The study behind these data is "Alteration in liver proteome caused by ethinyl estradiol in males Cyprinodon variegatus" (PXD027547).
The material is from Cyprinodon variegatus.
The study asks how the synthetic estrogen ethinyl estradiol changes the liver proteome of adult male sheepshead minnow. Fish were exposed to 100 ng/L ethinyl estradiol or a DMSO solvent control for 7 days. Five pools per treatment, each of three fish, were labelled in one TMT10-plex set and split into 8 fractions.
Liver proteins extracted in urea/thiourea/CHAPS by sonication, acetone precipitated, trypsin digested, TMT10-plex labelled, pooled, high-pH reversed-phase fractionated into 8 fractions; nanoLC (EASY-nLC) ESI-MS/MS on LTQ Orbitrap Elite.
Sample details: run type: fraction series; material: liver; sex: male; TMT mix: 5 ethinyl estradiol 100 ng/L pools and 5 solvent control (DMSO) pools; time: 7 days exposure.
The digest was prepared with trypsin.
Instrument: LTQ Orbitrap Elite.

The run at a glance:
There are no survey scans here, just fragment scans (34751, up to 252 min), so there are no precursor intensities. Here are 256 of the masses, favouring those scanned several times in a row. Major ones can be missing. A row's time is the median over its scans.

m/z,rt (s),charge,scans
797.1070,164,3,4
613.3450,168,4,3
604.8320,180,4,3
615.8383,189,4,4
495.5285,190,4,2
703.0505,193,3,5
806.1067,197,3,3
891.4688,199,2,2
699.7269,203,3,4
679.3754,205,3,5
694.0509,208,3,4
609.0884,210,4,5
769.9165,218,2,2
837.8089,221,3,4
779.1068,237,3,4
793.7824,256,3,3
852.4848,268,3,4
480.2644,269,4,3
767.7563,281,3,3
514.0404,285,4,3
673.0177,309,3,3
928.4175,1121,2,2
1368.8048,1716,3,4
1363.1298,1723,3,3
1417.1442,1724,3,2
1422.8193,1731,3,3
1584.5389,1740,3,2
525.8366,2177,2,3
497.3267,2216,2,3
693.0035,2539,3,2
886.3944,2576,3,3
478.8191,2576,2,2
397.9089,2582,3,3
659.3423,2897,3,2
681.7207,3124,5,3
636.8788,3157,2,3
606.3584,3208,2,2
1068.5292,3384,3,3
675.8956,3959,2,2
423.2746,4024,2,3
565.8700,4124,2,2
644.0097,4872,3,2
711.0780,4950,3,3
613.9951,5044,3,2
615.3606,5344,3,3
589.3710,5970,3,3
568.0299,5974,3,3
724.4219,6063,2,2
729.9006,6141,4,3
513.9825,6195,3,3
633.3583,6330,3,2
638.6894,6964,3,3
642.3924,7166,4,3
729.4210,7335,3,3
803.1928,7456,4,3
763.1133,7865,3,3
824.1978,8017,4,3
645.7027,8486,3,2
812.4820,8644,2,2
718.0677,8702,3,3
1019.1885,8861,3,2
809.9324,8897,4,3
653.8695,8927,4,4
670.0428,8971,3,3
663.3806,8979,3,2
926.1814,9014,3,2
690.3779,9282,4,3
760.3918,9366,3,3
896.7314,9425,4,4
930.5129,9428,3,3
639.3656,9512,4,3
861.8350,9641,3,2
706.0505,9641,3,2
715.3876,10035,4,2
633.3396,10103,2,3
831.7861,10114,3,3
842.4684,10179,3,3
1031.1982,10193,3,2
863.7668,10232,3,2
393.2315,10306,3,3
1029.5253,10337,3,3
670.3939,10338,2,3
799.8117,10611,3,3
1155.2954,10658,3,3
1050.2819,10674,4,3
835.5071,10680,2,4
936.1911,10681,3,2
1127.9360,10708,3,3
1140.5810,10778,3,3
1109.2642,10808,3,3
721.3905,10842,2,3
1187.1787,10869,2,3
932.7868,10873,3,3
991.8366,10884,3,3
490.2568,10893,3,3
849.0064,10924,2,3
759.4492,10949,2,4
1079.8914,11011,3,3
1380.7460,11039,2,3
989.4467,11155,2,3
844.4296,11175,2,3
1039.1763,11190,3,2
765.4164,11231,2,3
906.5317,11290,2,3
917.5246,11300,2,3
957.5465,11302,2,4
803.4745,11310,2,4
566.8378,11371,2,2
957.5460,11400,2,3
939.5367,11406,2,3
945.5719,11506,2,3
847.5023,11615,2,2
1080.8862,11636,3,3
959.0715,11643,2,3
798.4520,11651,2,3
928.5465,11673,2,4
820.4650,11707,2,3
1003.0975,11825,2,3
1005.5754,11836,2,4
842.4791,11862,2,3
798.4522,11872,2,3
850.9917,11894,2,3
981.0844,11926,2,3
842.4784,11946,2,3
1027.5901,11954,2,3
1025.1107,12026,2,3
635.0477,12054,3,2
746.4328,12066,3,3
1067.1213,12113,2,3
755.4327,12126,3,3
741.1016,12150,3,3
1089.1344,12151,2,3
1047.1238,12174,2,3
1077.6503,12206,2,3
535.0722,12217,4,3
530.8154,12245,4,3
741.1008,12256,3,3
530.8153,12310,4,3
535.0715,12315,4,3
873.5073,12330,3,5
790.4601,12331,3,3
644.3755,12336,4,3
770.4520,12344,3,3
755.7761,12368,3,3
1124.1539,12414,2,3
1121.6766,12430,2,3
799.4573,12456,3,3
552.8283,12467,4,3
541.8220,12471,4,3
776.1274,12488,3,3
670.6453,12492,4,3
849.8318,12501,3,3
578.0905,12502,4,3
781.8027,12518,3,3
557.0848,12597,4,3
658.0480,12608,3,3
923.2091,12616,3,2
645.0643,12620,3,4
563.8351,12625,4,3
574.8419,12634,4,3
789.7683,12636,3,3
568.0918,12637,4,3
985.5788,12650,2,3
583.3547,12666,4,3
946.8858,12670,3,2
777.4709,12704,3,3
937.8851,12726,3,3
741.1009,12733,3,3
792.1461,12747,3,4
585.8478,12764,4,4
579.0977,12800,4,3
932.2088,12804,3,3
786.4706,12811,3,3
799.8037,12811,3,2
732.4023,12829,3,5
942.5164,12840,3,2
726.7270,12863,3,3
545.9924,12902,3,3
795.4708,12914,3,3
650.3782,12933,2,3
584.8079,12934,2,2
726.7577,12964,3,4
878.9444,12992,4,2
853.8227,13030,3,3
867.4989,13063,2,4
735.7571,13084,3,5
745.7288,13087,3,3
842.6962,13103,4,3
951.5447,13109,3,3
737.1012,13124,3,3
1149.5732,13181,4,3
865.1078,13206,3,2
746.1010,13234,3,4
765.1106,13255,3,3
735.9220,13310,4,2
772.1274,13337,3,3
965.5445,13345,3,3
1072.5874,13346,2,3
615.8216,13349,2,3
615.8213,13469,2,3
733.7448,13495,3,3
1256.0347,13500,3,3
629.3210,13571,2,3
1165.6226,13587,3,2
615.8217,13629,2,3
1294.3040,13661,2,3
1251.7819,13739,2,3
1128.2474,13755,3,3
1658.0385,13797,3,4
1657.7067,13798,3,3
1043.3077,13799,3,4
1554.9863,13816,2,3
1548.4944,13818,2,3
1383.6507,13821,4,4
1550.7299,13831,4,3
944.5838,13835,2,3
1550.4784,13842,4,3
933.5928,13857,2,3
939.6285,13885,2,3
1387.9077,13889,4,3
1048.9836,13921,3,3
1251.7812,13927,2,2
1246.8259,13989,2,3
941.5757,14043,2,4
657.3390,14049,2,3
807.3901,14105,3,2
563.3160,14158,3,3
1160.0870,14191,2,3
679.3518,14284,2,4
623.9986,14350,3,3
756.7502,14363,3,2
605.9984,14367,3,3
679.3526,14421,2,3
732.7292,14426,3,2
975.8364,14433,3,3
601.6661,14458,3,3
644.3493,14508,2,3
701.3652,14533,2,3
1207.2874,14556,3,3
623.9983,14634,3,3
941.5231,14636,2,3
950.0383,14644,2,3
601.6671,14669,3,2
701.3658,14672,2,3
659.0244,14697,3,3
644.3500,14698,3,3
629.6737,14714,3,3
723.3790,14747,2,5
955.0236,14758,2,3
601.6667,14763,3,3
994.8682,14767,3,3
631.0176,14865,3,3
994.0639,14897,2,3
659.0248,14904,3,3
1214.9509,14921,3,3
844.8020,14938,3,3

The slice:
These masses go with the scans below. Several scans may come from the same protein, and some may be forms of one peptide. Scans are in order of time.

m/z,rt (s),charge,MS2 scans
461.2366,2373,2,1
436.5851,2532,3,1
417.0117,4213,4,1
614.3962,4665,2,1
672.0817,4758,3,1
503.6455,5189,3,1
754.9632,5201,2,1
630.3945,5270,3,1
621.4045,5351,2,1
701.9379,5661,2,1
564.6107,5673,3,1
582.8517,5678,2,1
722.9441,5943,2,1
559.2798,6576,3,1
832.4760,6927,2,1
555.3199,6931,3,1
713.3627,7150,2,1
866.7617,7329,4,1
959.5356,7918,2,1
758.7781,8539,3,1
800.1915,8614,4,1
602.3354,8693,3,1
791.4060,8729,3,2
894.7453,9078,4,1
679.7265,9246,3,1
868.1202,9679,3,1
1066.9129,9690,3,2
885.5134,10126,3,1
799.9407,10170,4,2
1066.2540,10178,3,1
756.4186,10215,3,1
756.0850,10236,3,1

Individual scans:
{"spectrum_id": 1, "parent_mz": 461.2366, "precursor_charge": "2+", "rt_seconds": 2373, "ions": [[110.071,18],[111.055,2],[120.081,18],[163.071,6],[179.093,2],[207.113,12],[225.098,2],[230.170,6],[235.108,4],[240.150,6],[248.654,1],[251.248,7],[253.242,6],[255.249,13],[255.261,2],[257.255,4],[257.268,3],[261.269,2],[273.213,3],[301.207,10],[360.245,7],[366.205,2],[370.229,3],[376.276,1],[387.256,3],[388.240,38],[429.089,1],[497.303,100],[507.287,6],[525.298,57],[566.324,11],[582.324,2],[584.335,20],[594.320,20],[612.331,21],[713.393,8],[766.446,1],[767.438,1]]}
Peak identities: 163.071 is y2 | 301.207 is b1 | 388.240 is b2 | 525.298 is b3 | 612.331 is b4 | 370.229 is b2-H2O | 507.287 is b3-H2O | 594.320 is b4-H2O | 273.213 is a1 | 360.245 is a2 | 497.303 is a3 | 584.335 is a4 | 207.113 is int(SF-CO) | 225.098 is int(SH) | 235.108 is int(SF) | 110.071 is Imm-H | 120.081 is Imm-F | 230.170 is whole tag
Suggested sequence: [TMT6plex]-ASHSFSG
Reliability: 95%
Close rivals: none

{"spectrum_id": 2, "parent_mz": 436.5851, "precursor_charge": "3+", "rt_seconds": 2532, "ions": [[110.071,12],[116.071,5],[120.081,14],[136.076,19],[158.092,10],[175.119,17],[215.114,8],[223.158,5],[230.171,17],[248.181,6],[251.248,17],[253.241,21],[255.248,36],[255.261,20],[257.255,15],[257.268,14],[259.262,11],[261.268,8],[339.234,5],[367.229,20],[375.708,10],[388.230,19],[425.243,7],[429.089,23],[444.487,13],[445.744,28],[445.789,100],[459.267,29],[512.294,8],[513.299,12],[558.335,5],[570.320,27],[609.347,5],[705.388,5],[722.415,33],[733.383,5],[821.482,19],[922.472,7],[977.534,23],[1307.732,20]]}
Peak identities: 175.119 is y1 | 388.230 is y4 | 459.267 is y5 | 558.335 is y6 | 922.472 is y10 | 375.708 is b5^2 | 425.243 is b6^2 | 977.534 is b8 | 158.092 is y1-NH3 | 215.114 is y2-NH3 | 513.299 is b3-NH3 | 570.320 is b4-NH3 | 733.383 is b5-NH3 | 1307.732 is precursor | 136.076 is Imm-Y | 230.171 is whole tag
Suggested sequence: [TMT6plex]-RSGGYVAGVGR
Reliability: 99%
Close rivals: none

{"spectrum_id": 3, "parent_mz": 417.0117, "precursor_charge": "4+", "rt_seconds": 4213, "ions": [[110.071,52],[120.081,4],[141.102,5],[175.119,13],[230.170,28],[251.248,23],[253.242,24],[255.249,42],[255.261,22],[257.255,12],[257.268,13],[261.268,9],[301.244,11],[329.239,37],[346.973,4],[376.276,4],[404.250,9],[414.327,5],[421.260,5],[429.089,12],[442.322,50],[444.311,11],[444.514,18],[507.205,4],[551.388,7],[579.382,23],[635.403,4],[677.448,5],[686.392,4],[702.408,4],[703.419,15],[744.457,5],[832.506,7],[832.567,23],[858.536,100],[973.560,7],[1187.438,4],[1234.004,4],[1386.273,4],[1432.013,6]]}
Peak identities: 175.119 is y1 | 858.536 is y6 | 973.560 is y7 | 329.239 is b1 | 442.322 is b2 | 579.382 is b3 | 404.250 is b5^2 | 744.457 is y5-NH3 | 421.260 is y6-NH3^2 | 301.244 is a1 | 414.327 is a2 | 551.388 is a3 | 110.071 is Imm-H | 230.170 is whole tag
Suggested sequence: [TMT6plex]-VIHIDPATGK[TMT6plex]R
Reliability: 99%
Close rivals: none

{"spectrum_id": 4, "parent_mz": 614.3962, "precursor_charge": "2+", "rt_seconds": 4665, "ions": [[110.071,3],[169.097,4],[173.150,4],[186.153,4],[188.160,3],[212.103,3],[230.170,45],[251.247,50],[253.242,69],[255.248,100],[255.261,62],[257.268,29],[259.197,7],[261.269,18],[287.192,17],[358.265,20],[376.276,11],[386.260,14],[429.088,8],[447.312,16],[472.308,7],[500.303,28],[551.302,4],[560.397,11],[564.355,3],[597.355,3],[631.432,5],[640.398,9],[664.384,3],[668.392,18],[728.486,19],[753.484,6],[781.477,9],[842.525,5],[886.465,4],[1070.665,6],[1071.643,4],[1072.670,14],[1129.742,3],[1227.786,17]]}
Peak identities: 376.276 is y1 | 447.312 is y2 | 560.397 is y3 | 631.432 is y4 | 728.486 is y5 | 842.525 is y6 | 287.192 is b1 | 386.260 is b2 | 500.303 is b3 | 597.355 is b4 | 668.392 is b5 | 781.477 is b6 | 259.197 is a1 | 358.265 is a2 | 472.308 is a3 | 640.398 is a5 | 753.484 is a6 | 1227.786 is precursor | 230.170 is whole tag
Suggested sequence: [TMT6plex]-GVNPAIAK[TMT6plex]
Reliability: 99%
Close rivals: none

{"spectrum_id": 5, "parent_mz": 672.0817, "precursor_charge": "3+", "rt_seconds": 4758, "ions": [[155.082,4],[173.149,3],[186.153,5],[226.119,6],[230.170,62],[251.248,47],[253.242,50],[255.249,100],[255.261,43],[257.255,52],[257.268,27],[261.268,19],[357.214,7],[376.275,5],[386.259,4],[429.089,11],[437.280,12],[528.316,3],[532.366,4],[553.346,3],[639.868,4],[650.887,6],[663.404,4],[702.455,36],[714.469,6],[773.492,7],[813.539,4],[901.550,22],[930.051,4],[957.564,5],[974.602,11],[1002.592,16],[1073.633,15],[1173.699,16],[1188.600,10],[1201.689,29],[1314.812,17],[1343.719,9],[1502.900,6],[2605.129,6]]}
Peak identities: 357.214 is y4 | 714.469 is y5 | 813.539 is y6 | 702.455 is b2 | 773.492 is b3 | 901.550 is b4 | 1002.592 is b5 | 1073.633 is b6 | 1201.689 is b7 | 650.887 is b8^2 | 528.316 is b6-H2O^2 | 974.602 is a5 | 1173.699 is a7 | 226.119 is int(PGA) | 230.170 is whole tag
Suggested sequence: [TMT6plex]-K[TMT6plex]DAQTAQVK[TMT6plex]PGAL
Reliability: 99%
Close rivals: none

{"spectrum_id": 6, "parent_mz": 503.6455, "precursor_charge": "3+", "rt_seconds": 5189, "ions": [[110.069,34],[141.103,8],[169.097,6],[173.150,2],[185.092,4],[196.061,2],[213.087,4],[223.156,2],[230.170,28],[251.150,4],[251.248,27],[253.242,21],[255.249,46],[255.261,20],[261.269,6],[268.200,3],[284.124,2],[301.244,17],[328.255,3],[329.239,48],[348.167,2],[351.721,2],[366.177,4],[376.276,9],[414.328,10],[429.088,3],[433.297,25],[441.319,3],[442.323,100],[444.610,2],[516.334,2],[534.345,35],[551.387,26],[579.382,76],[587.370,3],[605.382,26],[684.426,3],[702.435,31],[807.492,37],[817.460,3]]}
Compared with scan 3, this peptide measures about 156.10 Da lighter. The peaks in common include scan 3's b1, b2 and b3. Shifted by that mass: that scan's y6 to 702.435 (y5 here), y7 to 817.460 (y6 here).
Peak identities: 376.276 is y1 | 433.297 is y2 | 534.345 is y3 | 605.382 is y4 | 702.435 is y5 | 351.721 is y5^2 | 817.460 is y6 | 329.239 is b1 | 442.323 is b2 | 579.382 is b3 | 807.492 is b5 | 516.334 is y3-H2O | 587.370 is y4-H2O | 684.426 is y5-H2O | 301.244 is a1 | 414.328 is a2 | 551.387 is a3 | 141.103 is int(PA-CO) | 169.097 is int(PA) | 185.092 is int(DP-CO) | 213.087 is int(DP) | 223.156 is int(IH-CO) | 251.150 is int(IH) | 284.124 is int(DPA) | 366.177 is int(HID) | 110.069 is Imm-H | 230.170 is whole tag
Suggested sequence: [TMT6plex]-VIHIDPATGK[TMT6plex]
Reliability: 99%
Close rivals: none

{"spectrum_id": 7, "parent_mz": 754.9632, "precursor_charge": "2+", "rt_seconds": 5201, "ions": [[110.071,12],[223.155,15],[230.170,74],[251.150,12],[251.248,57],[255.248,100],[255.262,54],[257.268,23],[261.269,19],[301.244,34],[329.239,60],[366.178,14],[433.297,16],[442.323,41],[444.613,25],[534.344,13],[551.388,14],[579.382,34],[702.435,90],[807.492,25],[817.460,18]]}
Same neutral mass as scan 6, in a different charge state and at about the same time. The peaks in common include that scan's b1, b2, b3, b5, y2, y3, y5 and y6.
Peak identities: 433.297 is y2 | 534.344 is y3 | 702.435 is y5 | 817.460 is y6 | 329.239 is b1 | 442.323 is b2 | 579.382 is b3 | 807.492 is b5 | 301.244 is a1 | 551.388 is a3 | 223.155 is int(IH-CO) | 251.150 is int(IH) | 366.178 is int(HID) | 110.071 is Imm-H | 230.170 is whole tag
Suggested sequence: [TMT6plex]-VIHIDPATGK[TMT6plex]
Reliability: 99%
Close rivals: none

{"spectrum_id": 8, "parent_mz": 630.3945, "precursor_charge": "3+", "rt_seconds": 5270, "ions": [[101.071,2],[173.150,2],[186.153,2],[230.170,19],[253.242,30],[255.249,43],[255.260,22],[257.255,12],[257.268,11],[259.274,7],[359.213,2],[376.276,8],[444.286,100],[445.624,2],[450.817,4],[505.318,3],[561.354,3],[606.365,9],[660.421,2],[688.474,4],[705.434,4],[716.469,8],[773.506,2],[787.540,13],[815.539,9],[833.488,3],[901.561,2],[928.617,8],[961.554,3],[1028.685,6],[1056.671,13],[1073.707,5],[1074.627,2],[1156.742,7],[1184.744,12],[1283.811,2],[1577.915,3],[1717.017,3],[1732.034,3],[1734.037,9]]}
Peak identities: 376.276 is y1 | 505.318 is y2 | 606.365 is y3 | 705.434 is y4 | 833.488 is y5 | 961.554 is y6 | 1074.627 is y7 | 359.213 is b1 | 716.469 is b2 | 815.539 is b3 | 928.617 is b4 | 1056.671 is b5 | 1184.744 is b6 | 1283.811 is b7 | 688.474 is a2 | 787.540 is a3 | 1028.685 is a5 | 1156.742 is a6 | 101.071 is Imm-Q | 230.170 is whole tag
Suggested sequence: [TMT6plex]-EK[TMT6plex]VLQQVTEK[TMT6plex]
Reliability: 99%
Close rivals: none

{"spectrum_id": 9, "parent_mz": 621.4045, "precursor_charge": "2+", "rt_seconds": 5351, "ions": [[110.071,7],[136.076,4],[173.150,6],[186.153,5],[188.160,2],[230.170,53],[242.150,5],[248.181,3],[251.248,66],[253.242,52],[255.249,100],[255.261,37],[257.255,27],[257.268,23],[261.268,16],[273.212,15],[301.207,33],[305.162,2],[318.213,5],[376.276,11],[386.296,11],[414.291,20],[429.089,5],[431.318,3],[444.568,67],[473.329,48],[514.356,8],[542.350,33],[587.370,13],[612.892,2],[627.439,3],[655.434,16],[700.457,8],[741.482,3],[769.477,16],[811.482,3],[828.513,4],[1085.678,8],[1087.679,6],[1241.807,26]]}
Peak identities: 376.276 is y1 | 473.329 is y2 | 587.370 is y3 | 700.457 is y4 | 828.513 is y5 | 301.207 is b1 | 414.291 is b2 | 542.350 is b3 | 655.434 is b4 | 769.477 is b5 | 811.482 is y5-NH3 | 273.212 is a1 | 386.296 is a2 | 514.356 is a3 | 627.439 is a4 | 741.482 is a5 | 612.892 is precursor-NH3^2 | 230.170 is whole tag
Suggested sequence: [TMT6plex]-AIQLNPK[TMT6plex]
Reliability: 99%
Close rivals: none

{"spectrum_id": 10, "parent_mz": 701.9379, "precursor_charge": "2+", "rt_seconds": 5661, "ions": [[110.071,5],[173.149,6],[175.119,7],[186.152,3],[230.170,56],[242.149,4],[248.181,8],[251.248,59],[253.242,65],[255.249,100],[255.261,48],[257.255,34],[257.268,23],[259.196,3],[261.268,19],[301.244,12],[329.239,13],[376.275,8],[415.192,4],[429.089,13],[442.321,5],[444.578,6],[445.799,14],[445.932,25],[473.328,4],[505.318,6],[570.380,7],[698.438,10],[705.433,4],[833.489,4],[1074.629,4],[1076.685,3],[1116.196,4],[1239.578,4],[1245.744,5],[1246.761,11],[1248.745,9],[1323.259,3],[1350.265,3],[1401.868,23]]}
Against scan 8, the neutral mass is about 486.30 Da lighter. Shared peaks include that scan's y1, y2, y4, y5 and y7. Shifted by that mass: that scan's b3 to 329.239 (b1 here), b4 to 442.321 (b2 here), b5 to 570.380 (b3 here), b6 to 698.438 (b4 here).
Peak identities: 376.275 is y1 | 505.318 is y2 | 705.433 is y4 | 833.489 is y5 | 1074.629 is y7 | 329.239 is b1 | 442.321 is b2 | 570.380 is b3 | 698.438 is b4 | 301.244 is a1 | 230.170 is whole tag
Suggested sequence: [TMT6plex]-VLQQVTEK[TMT6plex]
Reliability: 90%
Close rivals: none

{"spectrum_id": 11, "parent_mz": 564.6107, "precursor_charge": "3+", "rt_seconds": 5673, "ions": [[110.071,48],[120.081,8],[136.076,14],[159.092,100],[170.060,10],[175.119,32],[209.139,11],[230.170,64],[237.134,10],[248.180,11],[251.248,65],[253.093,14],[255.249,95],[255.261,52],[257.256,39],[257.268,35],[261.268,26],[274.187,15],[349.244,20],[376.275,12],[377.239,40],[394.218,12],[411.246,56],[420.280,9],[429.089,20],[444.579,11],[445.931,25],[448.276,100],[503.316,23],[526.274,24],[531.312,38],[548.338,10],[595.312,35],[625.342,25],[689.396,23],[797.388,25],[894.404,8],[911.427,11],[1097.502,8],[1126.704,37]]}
Peak identities: 175.119 is y1 | 274.187 is y2 | 411.246 is y3 | 526.274 is y4 | 625.342 is y5 | 797.388 is y7 | 911.427 is y8 | 1097.502 is y9 | 377.239 is b1 | 448.276 is b2 | 595.312 is b3 | 394.218 is y3-NH3 | 894.404 is y8-NH3 | 531.312 is b3-CH4SO | 349.244 is a1 | 420.280 is a2 | 209.139 is int(HV-CO) | 237.134 is int(HV) | 253.093 is int(DH) | 110.071 is Imm-H | 120.081 is Imm-F | 159.092 is Imm-W | 230.170 is whole tag
Suggested sequence: [TMT6plex]-FAM[Oxidation]WNGDVDHVR
Reliability: 99%
Close rivals: none

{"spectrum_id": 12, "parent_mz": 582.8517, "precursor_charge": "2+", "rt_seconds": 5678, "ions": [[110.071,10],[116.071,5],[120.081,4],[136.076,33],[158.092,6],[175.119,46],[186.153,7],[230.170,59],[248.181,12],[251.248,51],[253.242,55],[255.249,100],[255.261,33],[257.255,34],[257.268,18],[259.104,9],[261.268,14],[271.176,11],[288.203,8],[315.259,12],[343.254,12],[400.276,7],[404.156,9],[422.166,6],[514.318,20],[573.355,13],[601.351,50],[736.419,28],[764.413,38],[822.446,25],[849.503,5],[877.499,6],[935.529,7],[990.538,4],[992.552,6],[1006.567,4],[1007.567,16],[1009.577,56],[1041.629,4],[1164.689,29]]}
Peak identities: 175.119 is y1 | 288.203 is y2 | 822.446 is y7 | 343.254 is b1 | 400.276 is b2 | 514.318 is b3 | 601.351 is b4 | 764.413 is b5 | 877.499 is b6 | 158.092 is y1-NH3 | 271.176 is y2-NH3 | 315.259 is a1 | 573.355 is a4 | 736.419 is a5 | 849.503 is a6 | 1164.689 is precursor | 259.104 is int(GNS) | 422.166 is int(GNSY) | 136.076 is Imm-Y | 230.170 is whole tag
Suggested sequence: [TMT6plex]-IGNSYIIR
Reliability: 99%
Close rivals: none

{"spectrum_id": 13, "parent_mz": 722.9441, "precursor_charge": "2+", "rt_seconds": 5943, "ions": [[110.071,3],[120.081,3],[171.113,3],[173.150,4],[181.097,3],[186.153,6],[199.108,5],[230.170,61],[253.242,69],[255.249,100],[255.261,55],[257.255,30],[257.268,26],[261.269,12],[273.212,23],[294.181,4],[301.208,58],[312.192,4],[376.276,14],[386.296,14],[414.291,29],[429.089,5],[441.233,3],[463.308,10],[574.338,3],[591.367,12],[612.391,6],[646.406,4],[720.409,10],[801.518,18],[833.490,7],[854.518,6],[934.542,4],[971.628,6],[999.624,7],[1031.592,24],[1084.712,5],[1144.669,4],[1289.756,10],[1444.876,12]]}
Peak identities: 376.276 is y1 | 463.308 is y2 | 591.367 is y3 | 720.409 is y4 | 833.490 is y5 | 934.542 is y6 | 1031.592 is y7 | 1144.669 is y8 | 301.208 is b1 | 414.291 is b2 | 612.391 is b4 | 854.518 is b6 | 574.338 is y3-NH3 | 273.212 is a1 | 386.296 is a2 | 1444.876 is precursor | 294.181 is int(LPT-H2O) | 312.192 is int(LPT) | 441.233 is int(PTLE) | 230.170 is whole tag
Suggested sequence: [TMT6plex]-ALPTLEQSK[TMT6plex]
Reliability: 99%
Close rivals: none

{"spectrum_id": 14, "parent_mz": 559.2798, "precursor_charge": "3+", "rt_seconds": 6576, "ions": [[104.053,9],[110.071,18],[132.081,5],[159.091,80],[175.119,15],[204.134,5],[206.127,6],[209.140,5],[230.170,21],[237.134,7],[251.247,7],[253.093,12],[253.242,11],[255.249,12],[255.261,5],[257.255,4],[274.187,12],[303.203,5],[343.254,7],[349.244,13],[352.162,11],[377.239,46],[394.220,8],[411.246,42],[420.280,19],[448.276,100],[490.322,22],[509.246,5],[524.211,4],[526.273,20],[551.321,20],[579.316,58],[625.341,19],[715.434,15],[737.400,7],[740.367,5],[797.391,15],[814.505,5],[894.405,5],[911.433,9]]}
Relative to scan 11, this peptide measures about 15.99 Da lighter. The peaks in common include scan 11's b2, y1, y2, y3, y4, y5, y7 and y8. Shifted by that mass: that scan's b3 to 579.316.
Peak identities: 175.119 is y1 | 274.187 is y2 | 411.246 is y3 | 206.127 is y3^2 | 526.273 is y4 | 625.341 is y5 | 740.367 is y6 | 797.391 is y7 | 911.433 is y8 | 377.239 is b1 | 448.276 is b2 | 579.316 is b3 | 394.220 is y3-NH3 | 509.246 is y4-NH3 | 894.405 is y8-NH3 | 349.244 is a1 | 420.280 is a2 | 551.321 is a3 | 209.140 is int(HV-CO) | 237.134 is int(HV) | 253.093 is int(DH) | 352.162 is int(VDH) | 104.053 is Imm-M | 110.071 is Imm-H | 159.091 is Imm-W | 230.170 is whole tag
Suggested sequence: [TMT6plex]-FAMWNGDVDHVR
Reliability: 99%
Close rivals: none

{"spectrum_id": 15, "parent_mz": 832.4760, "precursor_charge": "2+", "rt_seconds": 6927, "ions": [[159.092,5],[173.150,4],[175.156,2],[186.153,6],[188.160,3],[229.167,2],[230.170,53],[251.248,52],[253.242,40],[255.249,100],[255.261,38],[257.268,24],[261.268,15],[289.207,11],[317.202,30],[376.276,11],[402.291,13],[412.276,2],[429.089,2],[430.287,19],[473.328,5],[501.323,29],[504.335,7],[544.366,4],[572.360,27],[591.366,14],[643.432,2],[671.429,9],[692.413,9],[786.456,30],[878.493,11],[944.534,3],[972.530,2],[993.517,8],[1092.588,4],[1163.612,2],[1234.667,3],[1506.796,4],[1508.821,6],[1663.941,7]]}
Peak identities: 376.276 is y1 | 504.335 is y2 | 591.366 is y3 | 692.413 is y4 | 878.493 is y5 | 993.517 is y6 | 1092.588 is y7 | 1234.667 is y9 | 317.202 is b1 | 430.287 is b2 | 501.323 is b3 | 572.360 is b4 | 671.429 is b5 | 786.456 is b6 | 972.530 is b7 | 412.276 is b2-H2O | 289.207 is a1 | 402.291 is a2 | 473.328 is a3 | 544.366 is a4 | 643.432 is a5 | 944.534 is a7 | 1663.941 is precursor | 159.092 is Imm-W | 230.170 is whole tag
Suggested sequence: [TMT6plex]-SIAAVDWTSQK[TMT6plex]
Reliability: 99%
Close rivals: none

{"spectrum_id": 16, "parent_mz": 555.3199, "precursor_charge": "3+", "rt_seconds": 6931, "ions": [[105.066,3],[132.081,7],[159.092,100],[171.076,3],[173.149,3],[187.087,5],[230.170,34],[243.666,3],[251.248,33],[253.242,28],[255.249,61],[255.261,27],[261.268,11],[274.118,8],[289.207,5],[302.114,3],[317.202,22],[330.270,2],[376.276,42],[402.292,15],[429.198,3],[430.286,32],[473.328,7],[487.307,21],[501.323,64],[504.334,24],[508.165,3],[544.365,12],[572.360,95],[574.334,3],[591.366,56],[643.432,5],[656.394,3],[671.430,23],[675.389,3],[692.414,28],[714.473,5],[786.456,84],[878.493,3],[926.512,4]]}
The same neutral mass as scan 15, in a different charge state and at about the same time. Recurring here: that scan's b4, b5, b6, y1, y2, y3, y4 and y5.
Peak identities: 376.276 is y1 | 504.334 is y2 | 591.366 is y3 | 692.414 is y4 | 878.493 is y5 | 317.202 is b1 | 430.286 is b2 | 501.323 is b3 | 572.360 is b4 | 671.430 is b5 | 786.456 is b6 | 487.307 is y2-NH3 | 574.334 is y3-NH3 | 675.389 is y4-NH3 | 289.207 is a1 | 402.292 is a2 | 473.328 is a3 | 544.365 is a4 | 643.432 is a5 | 274.118 is int(DW-CO) | 302.114 is int(DW) | 159.092 is Imm-W | 230.170 is whole tag
Suggested sequence: [TMT6plex]-SIAAVDWTSQK[TMT6plex]
Reliability: 99%
Close rivals: none

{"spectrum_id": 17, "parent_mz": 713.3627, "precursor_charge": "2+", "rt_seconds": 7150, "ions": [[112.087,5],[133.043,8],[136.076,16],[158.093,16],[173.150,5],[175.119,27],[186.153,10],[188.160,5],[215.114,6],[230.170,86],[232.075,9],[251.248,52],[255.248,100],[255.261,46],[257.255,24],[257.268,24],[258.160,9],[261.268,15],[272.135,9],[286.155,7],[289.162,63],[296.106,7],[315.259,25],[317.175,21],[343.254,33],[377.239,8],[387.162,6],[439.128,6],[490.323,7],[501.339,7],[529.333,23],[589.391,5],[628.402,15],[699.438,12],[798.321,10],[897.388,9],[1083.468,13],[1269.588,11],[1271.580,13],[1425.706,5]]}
Peak identities: 175.119 is y1 | 289.162 is y3 | 798.321 is y7 | 897.388 is y8 | 1083.468 is y9 | 343.254 is b1 | 529.333 is b2 | 628.402 is b3 | 699.438 is b4 | 158.093 is y1-NH3 | 215.114 is y2-NH3 | 272.135 is y3-NH3 | 387.162 is y4-NH3 | 315.259 is a1 | 501.339 is a2 | 1425.706 is precursor | 439.128 is int(C[Carbamidomethyl]YD) | 112.087 is Imm-R-NH3 | 133.043 is Imm-C(cam) | 136.076 is Imm-Y | 230.170 is whole tag
Suggested sequence: [TMT6plex]-LWVAC[Carbamidomethyl]YDGGR
Reliability: 99%
Close rivals: none

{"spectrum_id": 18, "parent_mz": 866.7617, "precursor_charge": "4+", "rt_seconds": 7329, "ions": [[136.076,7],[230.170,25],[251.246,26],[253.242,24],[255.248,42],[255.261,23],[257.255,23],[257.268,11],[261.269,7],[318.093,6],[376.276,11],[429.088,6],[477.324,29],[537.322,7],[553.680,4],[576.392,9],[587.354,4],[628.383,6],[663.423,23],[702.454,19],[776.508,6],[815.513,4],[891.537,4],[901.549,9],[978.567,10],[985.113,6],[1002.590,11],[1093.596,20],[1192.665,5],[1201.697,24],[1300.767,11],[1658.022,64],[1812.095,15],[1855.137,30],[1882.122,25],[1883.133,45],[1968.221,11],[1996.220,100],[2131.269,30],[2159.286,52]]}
Against scan 5, the neutral mass is about 1449.79 Da heavier. Shared peaks include that scan's b2, b4, b5 and b7.
Peak identities: 376.276 is y1 | 477.324 is y2 | 576.392 is y3 | 663.423 is y4 | 776.508 is y5 | 891.537 is y6 | 978.567 is y7 | 1093.596 is y8 | 1192.665 is y9 | 702.454 is b2 | 901.549 is b4 | 1002.590 is b5 | 537.322 is b6^2 | 1201.697 is b7 | 1300.767 is b8 | 1658.022 is b9 | 1812.095 is b11 | 1883.133 is b12 | 628.383 is b12^3 | 1996.220 is b13 | 2159.286 is b14 | 1855.137 is a12 | 1968.221 is a13 | 318.093 is int(N[Deamidated]SD) | 136.076 is Imm-Y | 230.170 is whole tag
Suggested sequence: [TMT6plex]-K[TMT6plex]DAQTAQVK[TMT6plex]PGALYLVN[Deamidated]SDLSVTK[TMT6plex]
Reliability: 90%
Close rivals: none

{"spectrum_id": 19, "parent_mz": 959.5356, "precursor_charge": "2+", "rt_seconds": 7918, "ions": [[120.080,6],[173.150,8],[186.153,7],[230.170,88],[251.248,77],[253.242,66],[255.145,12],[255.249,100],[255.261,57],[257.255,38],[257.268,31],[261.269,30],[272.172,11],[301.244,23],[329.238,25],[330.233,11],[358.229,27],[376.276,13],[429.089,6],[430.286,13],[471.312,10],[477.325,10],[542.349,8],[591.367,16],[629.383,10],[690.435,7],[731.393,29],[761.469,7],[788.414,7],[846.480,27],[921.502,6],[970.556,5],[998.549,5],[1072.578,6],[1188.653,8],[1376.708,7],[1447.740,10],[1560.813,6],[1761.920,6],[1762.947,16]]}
Peak identities: 272.172 is y2 | 846.480 is y8 | 1376.708 is y14 | 1447.740 is y15 | 1560.813 is y16 | 358.229 is b1 | 471.312 is b2 | 542.349 is b3 | 629.383 is b4 | 1072.578 is b9 | 255.145 is y2-NH3 | 330.233 is a1 | 120.080 is Imm-F | 230.170 is whole tag
Suggested sequence: [TMT6plex]-QIASLGTGDTVGFAVPR
Reliability: 90%
Close rivals: none

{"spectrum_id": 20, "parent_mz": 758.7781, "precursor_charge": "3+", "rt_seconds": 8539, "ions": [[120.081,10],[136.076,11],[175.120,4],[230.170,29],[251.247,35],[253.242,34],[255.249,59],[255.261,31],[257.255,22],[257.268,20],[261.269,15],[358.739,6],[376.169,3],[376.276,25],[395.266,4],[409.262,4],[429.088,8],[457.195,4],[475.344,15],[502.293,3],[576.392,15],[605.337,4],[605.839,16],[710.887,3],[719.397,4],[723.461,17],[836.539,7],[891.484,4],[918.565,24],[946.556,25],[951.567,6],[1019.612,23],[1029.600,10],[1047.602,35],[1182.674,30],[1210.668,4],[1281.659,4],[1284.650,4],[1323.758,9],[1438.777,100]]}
Peak identities: 376.276 is y1 | 475.344 is y2 | 576.392 is y3 | 723.461 is y4 | 836.539 is y5 | 951.567 is y6 | 358.739 is b2^2 | 409.262 is b3^2 | 946.556 is b4 | 1047.602 is b5 | 1210.668 is b6 | 605.839 is b6^2 | 1323.758 is b7 | 1438.777 is b8 | 1029.600 is b5-H2O | 710.887 is b8-H2O^2 | 891.484 is b11-H2O^2 | 918.565 is a4 | 1019.612 is a5 | 1182.674 is a6 | 120.081 is Imm-F | 136.076 is Imm-Y | 230.170 is whole tag
Suggested sequence: [TMT6plex]-K[TMT6plex]ETETYLDLFTVK[TMT6plex]
Reliability: 99%
Close rivals: none

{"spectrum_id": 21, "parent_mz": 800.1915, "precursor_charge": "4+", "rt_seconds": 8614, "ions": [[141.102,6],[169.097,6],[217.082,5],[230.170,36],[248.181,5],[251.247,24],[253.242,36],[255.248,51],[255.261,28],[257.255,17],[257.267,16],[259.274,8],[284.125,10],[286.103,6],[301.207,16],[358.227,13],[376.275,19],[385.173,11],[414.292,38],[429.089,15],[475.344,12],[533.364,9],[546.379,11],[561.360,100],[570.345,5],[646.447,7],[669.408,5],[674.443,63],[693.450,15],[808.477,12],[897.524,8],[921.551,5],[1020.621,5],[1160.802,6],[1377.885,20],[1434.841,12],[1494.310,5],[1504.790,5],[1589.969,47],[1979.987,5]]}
Peak identities: 376.275 is y1 | 475.344 is y2 | 546.379 is y3 | 693.450 is y4 | 808.477 is y5 | 1020.621 is y7 | 1377.885 is y8 | 1589.969 is y10 | 301.207 is b1 | 414.292 is b2 | 561.360 is b3 | 674.443 is b4 | 533.364 is a3 | 646.447 is a4 | 141.102 is int(PA-CO) | 169.097 is int(PA) | 217.082 is int(SE) | 284.125 is int(PAD) | 570.345 is int(PDK[TMT6plex]) | 669.408 is int(PDK[TMT6plex]V) | 897.524 is int(PDK[TMT6plex]VID) | 230.170 is whole tag
Suggested sequence: [TMT6plex]-ALFIPADMSSESEPDK[TMT6plex]VIDFAVK[TMT6plex] at M+1
Reliability: 99%
Close rivals: none

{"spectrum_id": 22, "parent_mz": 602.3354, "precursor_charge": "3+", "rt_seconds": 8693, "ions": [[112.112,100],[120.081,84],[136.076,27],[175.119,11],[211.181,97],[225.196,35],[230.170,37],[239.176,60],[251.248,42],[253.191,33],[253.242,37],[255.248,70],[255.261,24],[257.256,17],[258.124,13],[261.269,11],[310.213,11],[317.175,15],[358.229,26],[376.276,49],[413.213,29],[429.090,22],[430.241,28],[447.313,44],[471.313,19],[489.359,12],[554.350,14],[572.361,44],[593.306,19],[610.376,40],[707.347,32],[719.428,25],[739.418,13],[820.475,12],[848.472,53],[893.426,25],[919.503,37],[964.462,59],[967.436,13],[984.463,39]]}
Peak identities: 376.276 is y1 | 447.313 is y2 | 610.376 is y3 | 739.418 is y4 | 358.229 is b1 | 471.313 is b2 | 572.361 is b3 | 719.428 is b4 | 848.472 is b5 | 919.503 is b6 | 554.350 is b3-H2O | 820.475 is a5 | 120.081 is Imm-F | 136.076 is Imm-Y | 230.170 is whole tag
Suggested sequence: [TMT6plex]-QLTFEAFEYAK[TMT6plex]
Reliability: 99%
Close rivals: none

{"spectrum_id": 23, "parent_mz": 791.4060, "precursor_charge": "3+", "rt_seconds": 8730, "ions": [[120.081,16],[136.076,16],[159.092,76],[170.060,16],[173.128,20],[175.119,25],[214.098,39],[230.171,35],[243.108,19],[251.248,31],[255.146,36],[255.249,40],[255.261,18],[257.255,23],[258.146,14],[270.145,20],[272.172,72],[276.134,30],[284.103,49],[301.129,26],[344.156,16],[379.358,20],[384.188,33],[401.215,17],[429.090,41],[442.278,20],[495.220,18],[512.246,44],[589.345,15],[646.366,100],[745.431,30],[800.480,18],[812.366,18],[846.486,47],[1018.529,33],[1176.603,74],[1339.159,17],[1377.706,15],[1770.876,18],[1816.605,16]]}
Relative to scan 19, the neutral mass is about 454.14 Da heavier. Shared peaks include that scan's y2 and y8. Moved by the same mass: scan 19's b1 to 812.366 (b7 here).
Peak identities: 175.119 is y1 | 272.172 is y2 | 442.278 is y4 | 589.345 is y5 | 646.366 is y6 | 745.431 is y7 | 846.486 is y8 | 1018.529 is y10 | 1176.603 is y12 | 301.129 is b2 | 812.366 is b7 | 255.146 is y2-NH3 | 284.103 is b2-NH3 | 243.108 is int(NQ) | 258.146 is int(SLG) | 270.145 is int(PAT) | 276.134 is int(GFA) | 344.156 is int(TNQ) | 384.188 is int(NPAT) | 512.246 is int(PATNQ) | 120.081 is Imm-F | 159.092 is Imm-W
Suggested sequence: WNPATNQIASLGTGDTVGFAVPR
Reliability: 99%
Close rivals: none

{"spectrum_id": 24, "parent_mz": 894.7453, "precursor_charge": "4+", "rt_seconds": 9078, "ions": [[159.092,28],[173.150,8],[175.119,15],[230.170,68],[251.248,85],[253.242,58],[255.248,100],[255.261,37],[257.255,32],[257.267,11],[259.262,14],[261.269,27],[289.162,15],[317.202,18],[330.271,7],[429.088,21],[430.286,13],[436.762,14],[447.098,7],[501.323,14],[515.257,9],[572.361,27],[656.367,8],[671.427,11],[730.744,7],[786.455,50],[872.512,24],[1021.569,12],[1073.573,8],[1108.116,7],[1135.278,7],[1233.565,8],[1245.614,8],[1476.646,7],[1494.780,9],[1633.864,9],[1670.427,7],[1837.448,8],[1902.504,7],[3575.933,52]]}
Against scan 16, this peptide measures about 1912.01 Da heavier. The peaks in common include scan 16's b1, b2, b3, b4, b5 and b6.
Peak identities: 175.119 is y1 | 289.162 is y2 | 515.257 is y4 | 872.512 is y5 | 436.762 is y5^2 | 1245.614 is y8 | 317.202 is b1 | 430.286 is b2 | 501.323 is b3 | 572.361 is b4 | 671.427 is b5 | 786.455 is b6 | 1073.573 is b8 | 1108.116 is b17-NH3^2 | 3575.933 is precursor | 159.092 is Imm-W | 230.170 is whole tag
Suggested sequence: [TMT6plex]-SIAAVDWTSQK[TMT6plex]VTSLVSVEEDK[TMT6plex]PENR
Reliability: 90%
Close rivals: none

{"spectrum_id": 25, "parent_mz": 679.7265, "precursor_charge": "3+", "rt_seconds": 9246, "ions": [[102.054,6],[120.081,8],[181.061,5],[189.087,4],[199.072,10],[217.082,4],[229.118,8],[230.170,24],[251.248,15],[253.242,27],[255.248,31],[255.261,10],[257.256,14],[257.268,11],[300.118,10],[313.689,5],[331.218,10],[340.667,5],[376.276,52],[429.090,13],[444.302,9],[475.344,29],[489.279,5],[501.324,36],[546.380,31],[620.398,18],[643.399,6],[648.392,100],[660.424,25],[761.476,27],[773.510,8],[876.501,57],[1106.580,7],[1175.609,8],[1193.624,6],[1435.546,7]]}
Peak identities: 376.276 is y1 | 475.344 is y2 | 546.380 is y3 | 660.424 is y4 | 773.510 is y5 | 331.218 is b1 | 444.302 is b2 | 501.324 is b3 | 648.392 is b4 | 761.476 is b5 | 876.501 is b6 | 1193.624 is b9 | 643.399 is y4-NH3 | 1175.609 is b9-H2O | 620.398 is a4 | 189.087 is int(DT-CO) | 199.072 is int(DT-H2O) | 217.082 is int(DT) | 229.118 is int(ID) | 102.054 is Imm-E | 120.081 is Imm-F | 230.170 is whole tag
Suggested sequence: [TMT6plex]-TLGFIDTESALNAVK[TMT6plex]
Reliability: 99%
Close rivals: none

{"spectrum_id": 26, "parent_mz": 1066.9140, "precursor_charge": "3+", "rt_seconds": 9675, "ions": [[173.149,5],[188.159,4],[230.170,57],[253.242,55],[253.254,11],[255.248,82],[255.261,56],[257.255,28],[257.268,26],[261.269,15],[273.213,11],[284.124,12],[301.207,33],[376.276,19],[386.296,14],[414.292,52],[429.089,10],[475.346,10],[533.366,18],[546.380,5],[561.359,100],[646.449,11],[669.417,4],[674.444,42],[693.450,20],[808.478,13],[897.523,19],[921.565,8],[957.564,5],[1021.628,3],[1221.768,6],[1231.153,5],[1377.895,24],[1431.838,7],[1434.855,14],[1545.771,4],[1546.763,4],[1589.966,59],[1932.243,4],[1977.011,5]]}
Peak identities: 376.276 is y1 | 475.346 is y2 | 546.380 is y3 | 693.450 is y4 | 808.478 is y5 | 921.565 is y6 | 1377.895 is y8 | 1589.966 is y10 | 301.207 is b1 | 414.292 is b2 | 561.359 is b3 | 674.444 is b4 | 957.564 is b7 | 273.213 is a1 | 386.296 is a2 | 533.366 is a3 | 646.449 is a4 | 284.124 is int(PAD) | 669.417 is int(PDK[TMT6plex]V) | 897.523 is int(PDK[TMT6plex]VID) | 230.170 is whole tag
Suggested sequence: [TMT6plex]-ALFIPADMSSESEPDK[TMT6plex]VIDFAVK[TMT6plex] at M+2
Reliability: 90%
Close rivals: none

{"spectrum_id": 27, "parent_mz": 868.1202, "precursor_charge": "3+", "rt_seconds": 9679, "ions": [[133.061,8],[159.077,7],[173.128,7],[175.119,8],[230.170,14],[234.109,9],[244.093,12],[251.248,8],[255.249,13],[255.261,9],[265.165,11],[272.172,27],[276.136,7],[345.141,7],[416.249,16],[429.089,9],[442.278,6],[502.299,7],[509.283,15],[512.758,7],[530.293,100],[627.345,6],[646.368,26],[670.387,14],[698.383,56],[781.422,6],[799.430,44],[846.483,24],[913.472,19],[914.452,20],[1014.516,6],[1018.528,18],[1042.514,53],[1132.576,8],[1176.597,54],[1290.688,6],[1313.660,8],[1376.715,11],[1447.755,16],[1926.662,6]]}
Against scan 23, the neutral mass is about 230.14 Da heavier. Recurring here: scan 23's y1, y2, y4, y6, y8, y10 and y12. Shifted by that mass: that scan's b7 to 1042.514.
Peak identities: 175.119 is y1 | 272.172 is y2 | 442.278 is y4 | 646.368 is y6 | 846.483 is y8 | 1018.528 is y10 | 1176.597 is y12 | 1376.715 is y14 | 1447.755 is y15 | 416.249 is b1 | 530.293 is b2 | 627.345 is b3 | 698.383 is b4 | 799.430 is b5 | 914.452 is b6 | 1042.514 is b7 | 1313.660 is b10 | 781.422 is b5-H2O | 502.299 is a2 | 670.387 is a4 | 1014.516 is a7 | 159.077 is int(AS) | 244.093 is int(N[Deamidated]Q) | 276.136 is int(GFA) | 345.141 is int(TN[Deamidated]Q) | 230.170 is whole tag
Suggested sequence: [TMT6plex]-WNPATN[Deamidated]QIASLGTGDTVGFAVPR
Reliability: 75%
Close rivals: [TMT6plex]-WNPATNQ[Deamidated]IASLGTGDTVGFAVPR (confidence 20%)
The site of the modification is ambiguous.

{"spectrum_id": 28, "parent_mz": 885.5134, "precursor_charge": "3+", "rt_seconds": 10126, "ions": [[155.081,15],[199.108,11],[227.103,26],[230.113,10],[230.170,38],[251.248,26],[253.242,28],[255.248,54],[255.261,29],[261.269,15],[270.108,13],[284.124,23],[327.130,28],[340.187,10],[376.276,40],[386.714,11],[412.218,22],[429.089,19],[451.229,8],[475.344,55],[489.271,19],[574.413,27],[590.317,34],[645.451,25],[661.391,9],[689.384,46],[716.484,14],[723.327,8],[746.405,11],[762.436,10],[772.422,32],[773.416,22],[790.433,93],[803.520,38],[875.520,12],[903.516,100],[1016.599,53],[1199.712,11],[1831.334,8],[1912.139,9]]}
Peak identities: 376.276 is y1 | 475.344 is y2 | 574.413 is y3 | 645.451 is y4 | 716.484 is y5 | 803.520 is y6 | 1199.712 is y10 | 489.271 is b2 | 590.317 is b3 | 689.384 is b4 | 790.433 is b5 | 903.516 is b6 | 1016.599 is b7 | 762.436 is y14-H2O^2 | 772.422 is b5-H2O | 661.391 is a4 | 875.520 is a6 | 155.081 is int(PG) | 199.108 is int(PE-CO) | 227.103 is int(PE) | 230.113 is int(QT) | 270.108 is int(PGD) | 284.124 is int(GPE) | 327.130 is int(PGDG) | 340.187 is int(PEI) | 230.170 is whole tag
Suggested sequence: [TMT6plex]-MQTVTLIPGDGIGPEISAAVVK[TMT6plex]
Reliability: 99%
Close rivals: none

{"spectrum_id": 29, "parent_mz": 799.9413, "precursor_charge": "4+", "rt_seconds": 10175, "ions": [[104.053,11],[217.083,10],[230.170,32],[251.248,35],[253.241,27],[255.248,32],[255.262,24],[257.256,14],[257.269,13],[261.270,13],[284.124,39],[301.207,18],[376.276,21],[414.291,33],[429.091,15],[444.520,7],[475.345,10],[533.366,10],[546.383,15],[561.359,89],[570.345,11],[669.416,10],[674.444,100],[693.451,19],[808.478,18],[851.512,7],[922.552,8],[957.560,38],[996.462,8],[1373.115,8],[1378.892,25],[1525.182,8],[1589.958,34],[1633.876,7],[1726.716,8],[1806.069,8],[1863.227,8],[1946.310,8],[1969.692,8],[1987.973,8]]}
Peak identities: 376.276 is y1 | 475.345 is y2 | 546.383 is y3 | 693.451 is y4 | 808.478 is y5 | 1589.958 is y10 | 301.207 is b1 | 414.291 is b2 | 561.359 is b3 | 674.444 is b4 | 957.560 is b7 | 533.366 is a3 | 217.083 is int(SE) | 284.124 is int(PAD) | 570.345 is int(PDK[TMT6plex]) | 669.416 is int(PDK[TMT6plex]V) | 104.053 is Imm-M | 230.170 is whole tag
Suggested sequence: [TMT6plex]-ALFIPADMSSESEPDK[TMT6plex]VIDFAVK[TMT6plex]
Reliability: 99%
Close rivals: none

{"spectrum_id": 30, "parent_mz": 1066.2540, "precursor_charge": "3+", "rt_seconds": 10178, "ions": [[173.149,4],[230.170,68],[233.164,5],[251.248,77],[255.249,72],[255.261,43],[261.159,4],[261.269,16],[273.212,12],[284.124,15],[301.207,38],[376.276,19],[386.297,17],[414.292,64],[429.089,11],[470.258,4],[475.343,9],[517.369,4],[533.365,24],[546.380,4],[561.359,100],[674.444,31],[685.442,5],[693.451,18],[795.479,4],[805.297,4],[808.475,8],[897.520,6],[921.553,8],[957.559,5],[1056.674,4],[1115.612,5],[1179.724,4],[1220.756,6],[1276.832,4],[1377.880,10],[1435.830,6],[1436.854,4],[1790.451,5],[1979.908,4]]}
Same neutral mass as scan 29, in a different charge state and at about the same time. Shared peaks include scan 29's b3, b4, b7, y1, y2, y3, y4 and y5.
Peak identities: 376.276 is y1 | 475.343 is y2 | 546.380 is y3 | 693.451 is y4 | 808.475 is y5 | 921.553 is y6 | 1377.880 is y8 | 795.479 is y10^2 | 301.207 is b1 | 414.292 is b2 | 561.359 is b3 | 674.444 is b4 | 957.559 is b7 | 273.212 is a1 | 386.297 is a2 | 533.365 is a3 | 233.164 is int(LF-CO) | 261.159 is int(LF) | 284.124 is int(PAD) | 685.442 is int(DK[TMT6plex]VI) | 897.520 is int(PDK[TMT6plex]VID) | 230.170 is whole tag
Suggested sequence: [TMT6plex]-ALFIPADMSSESEPDK[TMT6plex]VIDFAVK[TMT6plex]
Reliability: 99%
Close rivals: none

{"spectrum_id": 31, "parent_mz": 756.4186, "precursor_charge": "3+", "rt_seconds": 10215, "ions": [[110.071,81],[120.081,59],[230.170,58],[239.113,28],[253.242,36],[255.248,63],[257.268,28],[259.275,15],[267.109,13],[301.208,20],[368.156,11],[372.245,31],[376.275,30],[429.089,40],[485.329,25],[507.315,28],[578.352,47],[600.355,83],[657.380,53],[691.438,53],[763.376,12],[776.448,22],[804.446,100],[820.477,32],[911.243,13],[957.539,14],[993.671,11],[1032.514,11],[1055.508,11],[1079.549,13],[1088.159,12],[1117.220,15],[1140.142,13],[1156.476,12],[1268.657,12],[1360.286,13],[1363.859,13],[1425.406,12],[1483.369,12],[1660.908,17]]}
Peak identities: 376.275 is y1 | 507.315 is y2 | 578.352 is y3 | 691.438 is y4 | 820.477 is y5 | 957.539 is y6 | 301.208 is b1 | 372.245 is b2 | 485.329 is b3 | 600.355 is b4 | 657.380 is b5 | 804.446 is b6 | 776.448 is a6 | 239.113 is int(TH) | 267.109 is int(HE) | 368.156 is int(THE) | 110.071 is Imm-H | 120.081 is Imm-F | 230.170 is whole tag
Suggested sequence: [TMT6plex]-AALN[Deamidated]GFFGSLTHELAMK[TMT6plex] at M+1
Reliability: 90%
Close rivals: none

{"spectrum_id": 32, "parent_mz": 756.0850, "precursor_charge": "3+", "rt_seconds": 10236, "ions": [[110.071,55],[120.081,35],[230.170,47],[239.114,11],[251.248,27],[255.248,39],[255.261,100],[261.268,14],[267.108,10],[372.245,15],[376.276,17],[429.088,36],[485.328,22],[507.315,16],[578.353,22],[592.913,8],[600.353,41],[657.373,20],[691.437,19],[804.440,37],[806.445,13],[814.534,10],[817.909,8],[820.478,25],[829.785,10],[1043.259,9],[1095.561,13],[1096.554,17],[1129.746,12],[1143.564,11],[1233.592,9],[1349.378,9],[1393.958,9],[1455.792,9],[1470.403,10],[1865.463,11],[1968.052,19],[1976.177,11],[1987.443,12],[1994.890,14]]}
Peak identities: 376.276 is y1 | 507.315 is y2 | 578.353 is y3 | 691.437 is y4 | 820.478 is y5 | 372.245 is b2 | 485.328 is b3 | 600.353 is b4 | 657.373 is b5 | 804.440 is b6 | 1095.561 is b9 | 239.114 is int(TH) | 267.108 is int(HE) | 110.071 is Imm-H | 120.081 is Imm-F | 230.170 is whole tag
Suggested sequence: [TMT6plex]-AALN[Deamidated]GFFGSLTHELAMK[TMT6plex]
Reliability: 99%
Close rivals: none

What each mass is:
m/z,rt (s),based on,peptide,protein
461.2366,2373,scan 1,[TMT6plex]-ASHSFSG,Regucalcin (A0A3Q2DD71)
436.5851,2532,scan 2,[TMT6plex]-RSGGYVAGVGR,Regucalcin (A0A3Q2DD71)
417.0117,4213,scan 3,[TMT6plex]-VIHIDPATGK[TMT6plex]R,Regucalcin (A0A3Q2DD71)
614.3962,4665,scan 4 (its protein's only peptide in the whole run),[TMT6plex]-GVNPAIAK[TMT6plex],Uncharacterized protein (A0A3Q2G637) (rests on one peptide)
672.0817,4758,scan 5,[TMT6plex]-K[TMT6plex]DAQTAQVK[TMT6plex]PGAL,Regucalcin (A0A3Q2DD71)
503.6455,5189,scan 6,[TMT6plex]-VIHIDPATGK[TMT6plex],Regucalcin (A0A3Q2DD71)
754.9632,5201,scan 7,[TMT6plex]-VIHIDPATGK[TMT6plex],Regucalcin (A0A3Q2DD71)
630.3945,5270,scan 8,[TMT6plex]-EK[TMT6plex]VLQQVTEK[TMT6plex],Hydroxysteroid (11-beta) dehydrogenase 1-like a (A0A3Q2EB19)
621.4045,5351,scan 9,[TMT6plex]-AIQLNPK[TMT6plex],Regulator of microtubule dynamics protein 1 (A0A3Q2DIT2)
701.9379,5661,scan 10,[TMT6plex]-VLQQVTEK[TMT6plex],Hydroxysteroid (11-beta) dehydrogenase 1-like a (A0A3Q2EB19)
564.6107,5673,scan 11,[TMT6plex]-FAM[Oxidation]WNGDVDHVR,Hydroxysteroid (11-beta) dehydrogenase 1-like a (A0A3Q2EB19)
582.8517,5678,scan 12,[TMT6plex]-IGNSYIIR,Regulator of microtubule dynamics protein 1 (A0A3Q2DIT2)
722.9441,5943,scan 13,[TMT6plex]-ALPTLEQSK[TMT6plex],Hydroxysteroid (11-beta) dehydrogenase 1-like a (A0A3Q2EB19)
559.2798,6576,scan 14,[TMT6plex]-FAMWNGDVDHVR,Hydroxysteroid (11-beta) dehydrogenase 1-like a (A0A3Q2EB19)
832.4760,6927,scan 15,[TMT6plex]-SIAAVDWTSQK[TMT6plex],Regucalcin (A0A3Q2DD71)
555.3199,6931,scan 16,[TMT6plex]-SIAAVDWTSQK[TMT6plex],Regucalcin (A0A3Q2DD71)
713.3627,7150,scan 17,[TMT6plex]-LWVAC[Carbamidomethyl]YDGGR,Regucalcin (A0A3Q2DD71)
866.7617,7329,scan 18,[TMT6plex]-K[TMT6plex]DAQTAQVK[TMT6plex]PGALYLVN[Deamidated]SDLSVTK[TMT6plex],Regucalcin (A0A3Q2DD71)
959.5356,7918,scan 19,[TMT6plex]-QIASLGTGDTVGFAVPR,Regucalcin (A0A3Q2DD71)
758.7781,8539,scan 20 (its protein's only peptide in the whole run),[TMT6plex]-K[TMT6plex]ETETYLDLFTVK[TMT6plex],"KH domain-containing, RNA-binding, signal transduction-associated protein 1 (A0A3Q2E992) (rests on one peptide)"
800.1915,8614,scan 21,[TMT6plex]-ALFIPADMSSESEPDK[TMT6plex]VIDFAVK[TMT6plex] at M+1,Hydroxysteroid (11-beta) dehydrogenase 1-like a (A0A3Q2EB19)
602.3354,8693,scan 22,[TMT6plex]-QLTFEAFEYAK[TMT6plex],Regulator of microtubule dynamics protein 1 (A0A3Q2DIT2)
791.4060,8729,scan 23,WNPATNQIASLGTGDTVGFAVPR,Regucalcin (A0A3Q2DD71)
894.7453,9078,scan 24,[TMT6plex]-SIAAVDWTSQK[TMT6plex]VTSLVSVEEDK[TMT6plex]PENR,Regucalcin (A0A3Q2DD71)
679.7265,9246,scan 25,[TMT6plex]-TLGFIDTESALNAVK[TMT6plex],Hydroxysteroid (11-beta) dehydrogenase 1-like a (A0A3Q2EB19)
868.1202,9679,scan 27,[TMT6plex]-WNPATN[Deamidated]QIASLGTGDTVGFAVPR (site uncertain),Regucalcin (A0A3Q2DD71)
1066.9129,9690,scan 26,[TMT6plex]-ALFIPADMSSESEPDK[TMT6plex]VIDFAVK[TMT6plex] at M+2,Hydroxysteroid (11-beta) dehydrogenase 1-like a (A0A3Q2EB19)
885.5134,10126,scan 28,[TMT6plex]-MQTVTLIPGDGIGPEISAAVVK[TMT6plex],IDH3A
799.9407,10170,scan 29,[TMT6plex]-ALFIPADMSSESEPDK[TMT6plex]VIDFAVK[TMT6plex],Hydroxysteroid (11-beta) dehydrogenase 1-like a (A0A3Q2EB19)
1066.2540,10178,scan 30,[TMT6plex]-ALFIPADMSSESEPDK[TMT6plex]VIDFAVK[TMT6plex],Hydroxysteroid (11-beta) dehydrogenase 1-like a (A0A3Q2EB19)
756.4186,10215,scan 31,[TMT6plex]-AALN[Deamidated]GFFGSLTHELAMK[TMT6plex] at M+1,Hydroxysteroid (11-beta) dehydrogenase 1-like a (A0A3Q2EB19)
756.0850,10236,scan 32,[TMT6plex]-AALN[Deamidated]GFFGSLTHELAMK[TMT6plex],Hydroxysteroid (11-beta) dehydrogenase 1-like a (A0A3Q2EB19)

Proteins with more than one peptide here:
- Scans 1, 2, 3, 5, 6, 7, 15, 16, 17, 18, 19, 23, 24 and 27: 11 peptides of Regucalcin (A0A3Q2DD71). These scans cover residues 43-102, 121-144, 213-233 and 292-298 of its 298 residues.
- Scans 8, 10, 11, 13, 14, 21, 25, 26, 29, 30, 31 and 32: 7 peptides of Hydroxysteroid (11-beta) dehydrogenase 1-like a (A0A3Q2EB19). These scans cover residues 67-76, 85-107, 125-136, 153-161, 187-203 and 213-227 of its 287 residues.
- Scans 9, 12 and 22: 3 peptides of Regulator of microtubule dynamics protein 1 (A0A3Q2DIT2). These scans cover residues 139-149, 182-189 and 195-201 of its 308 residues.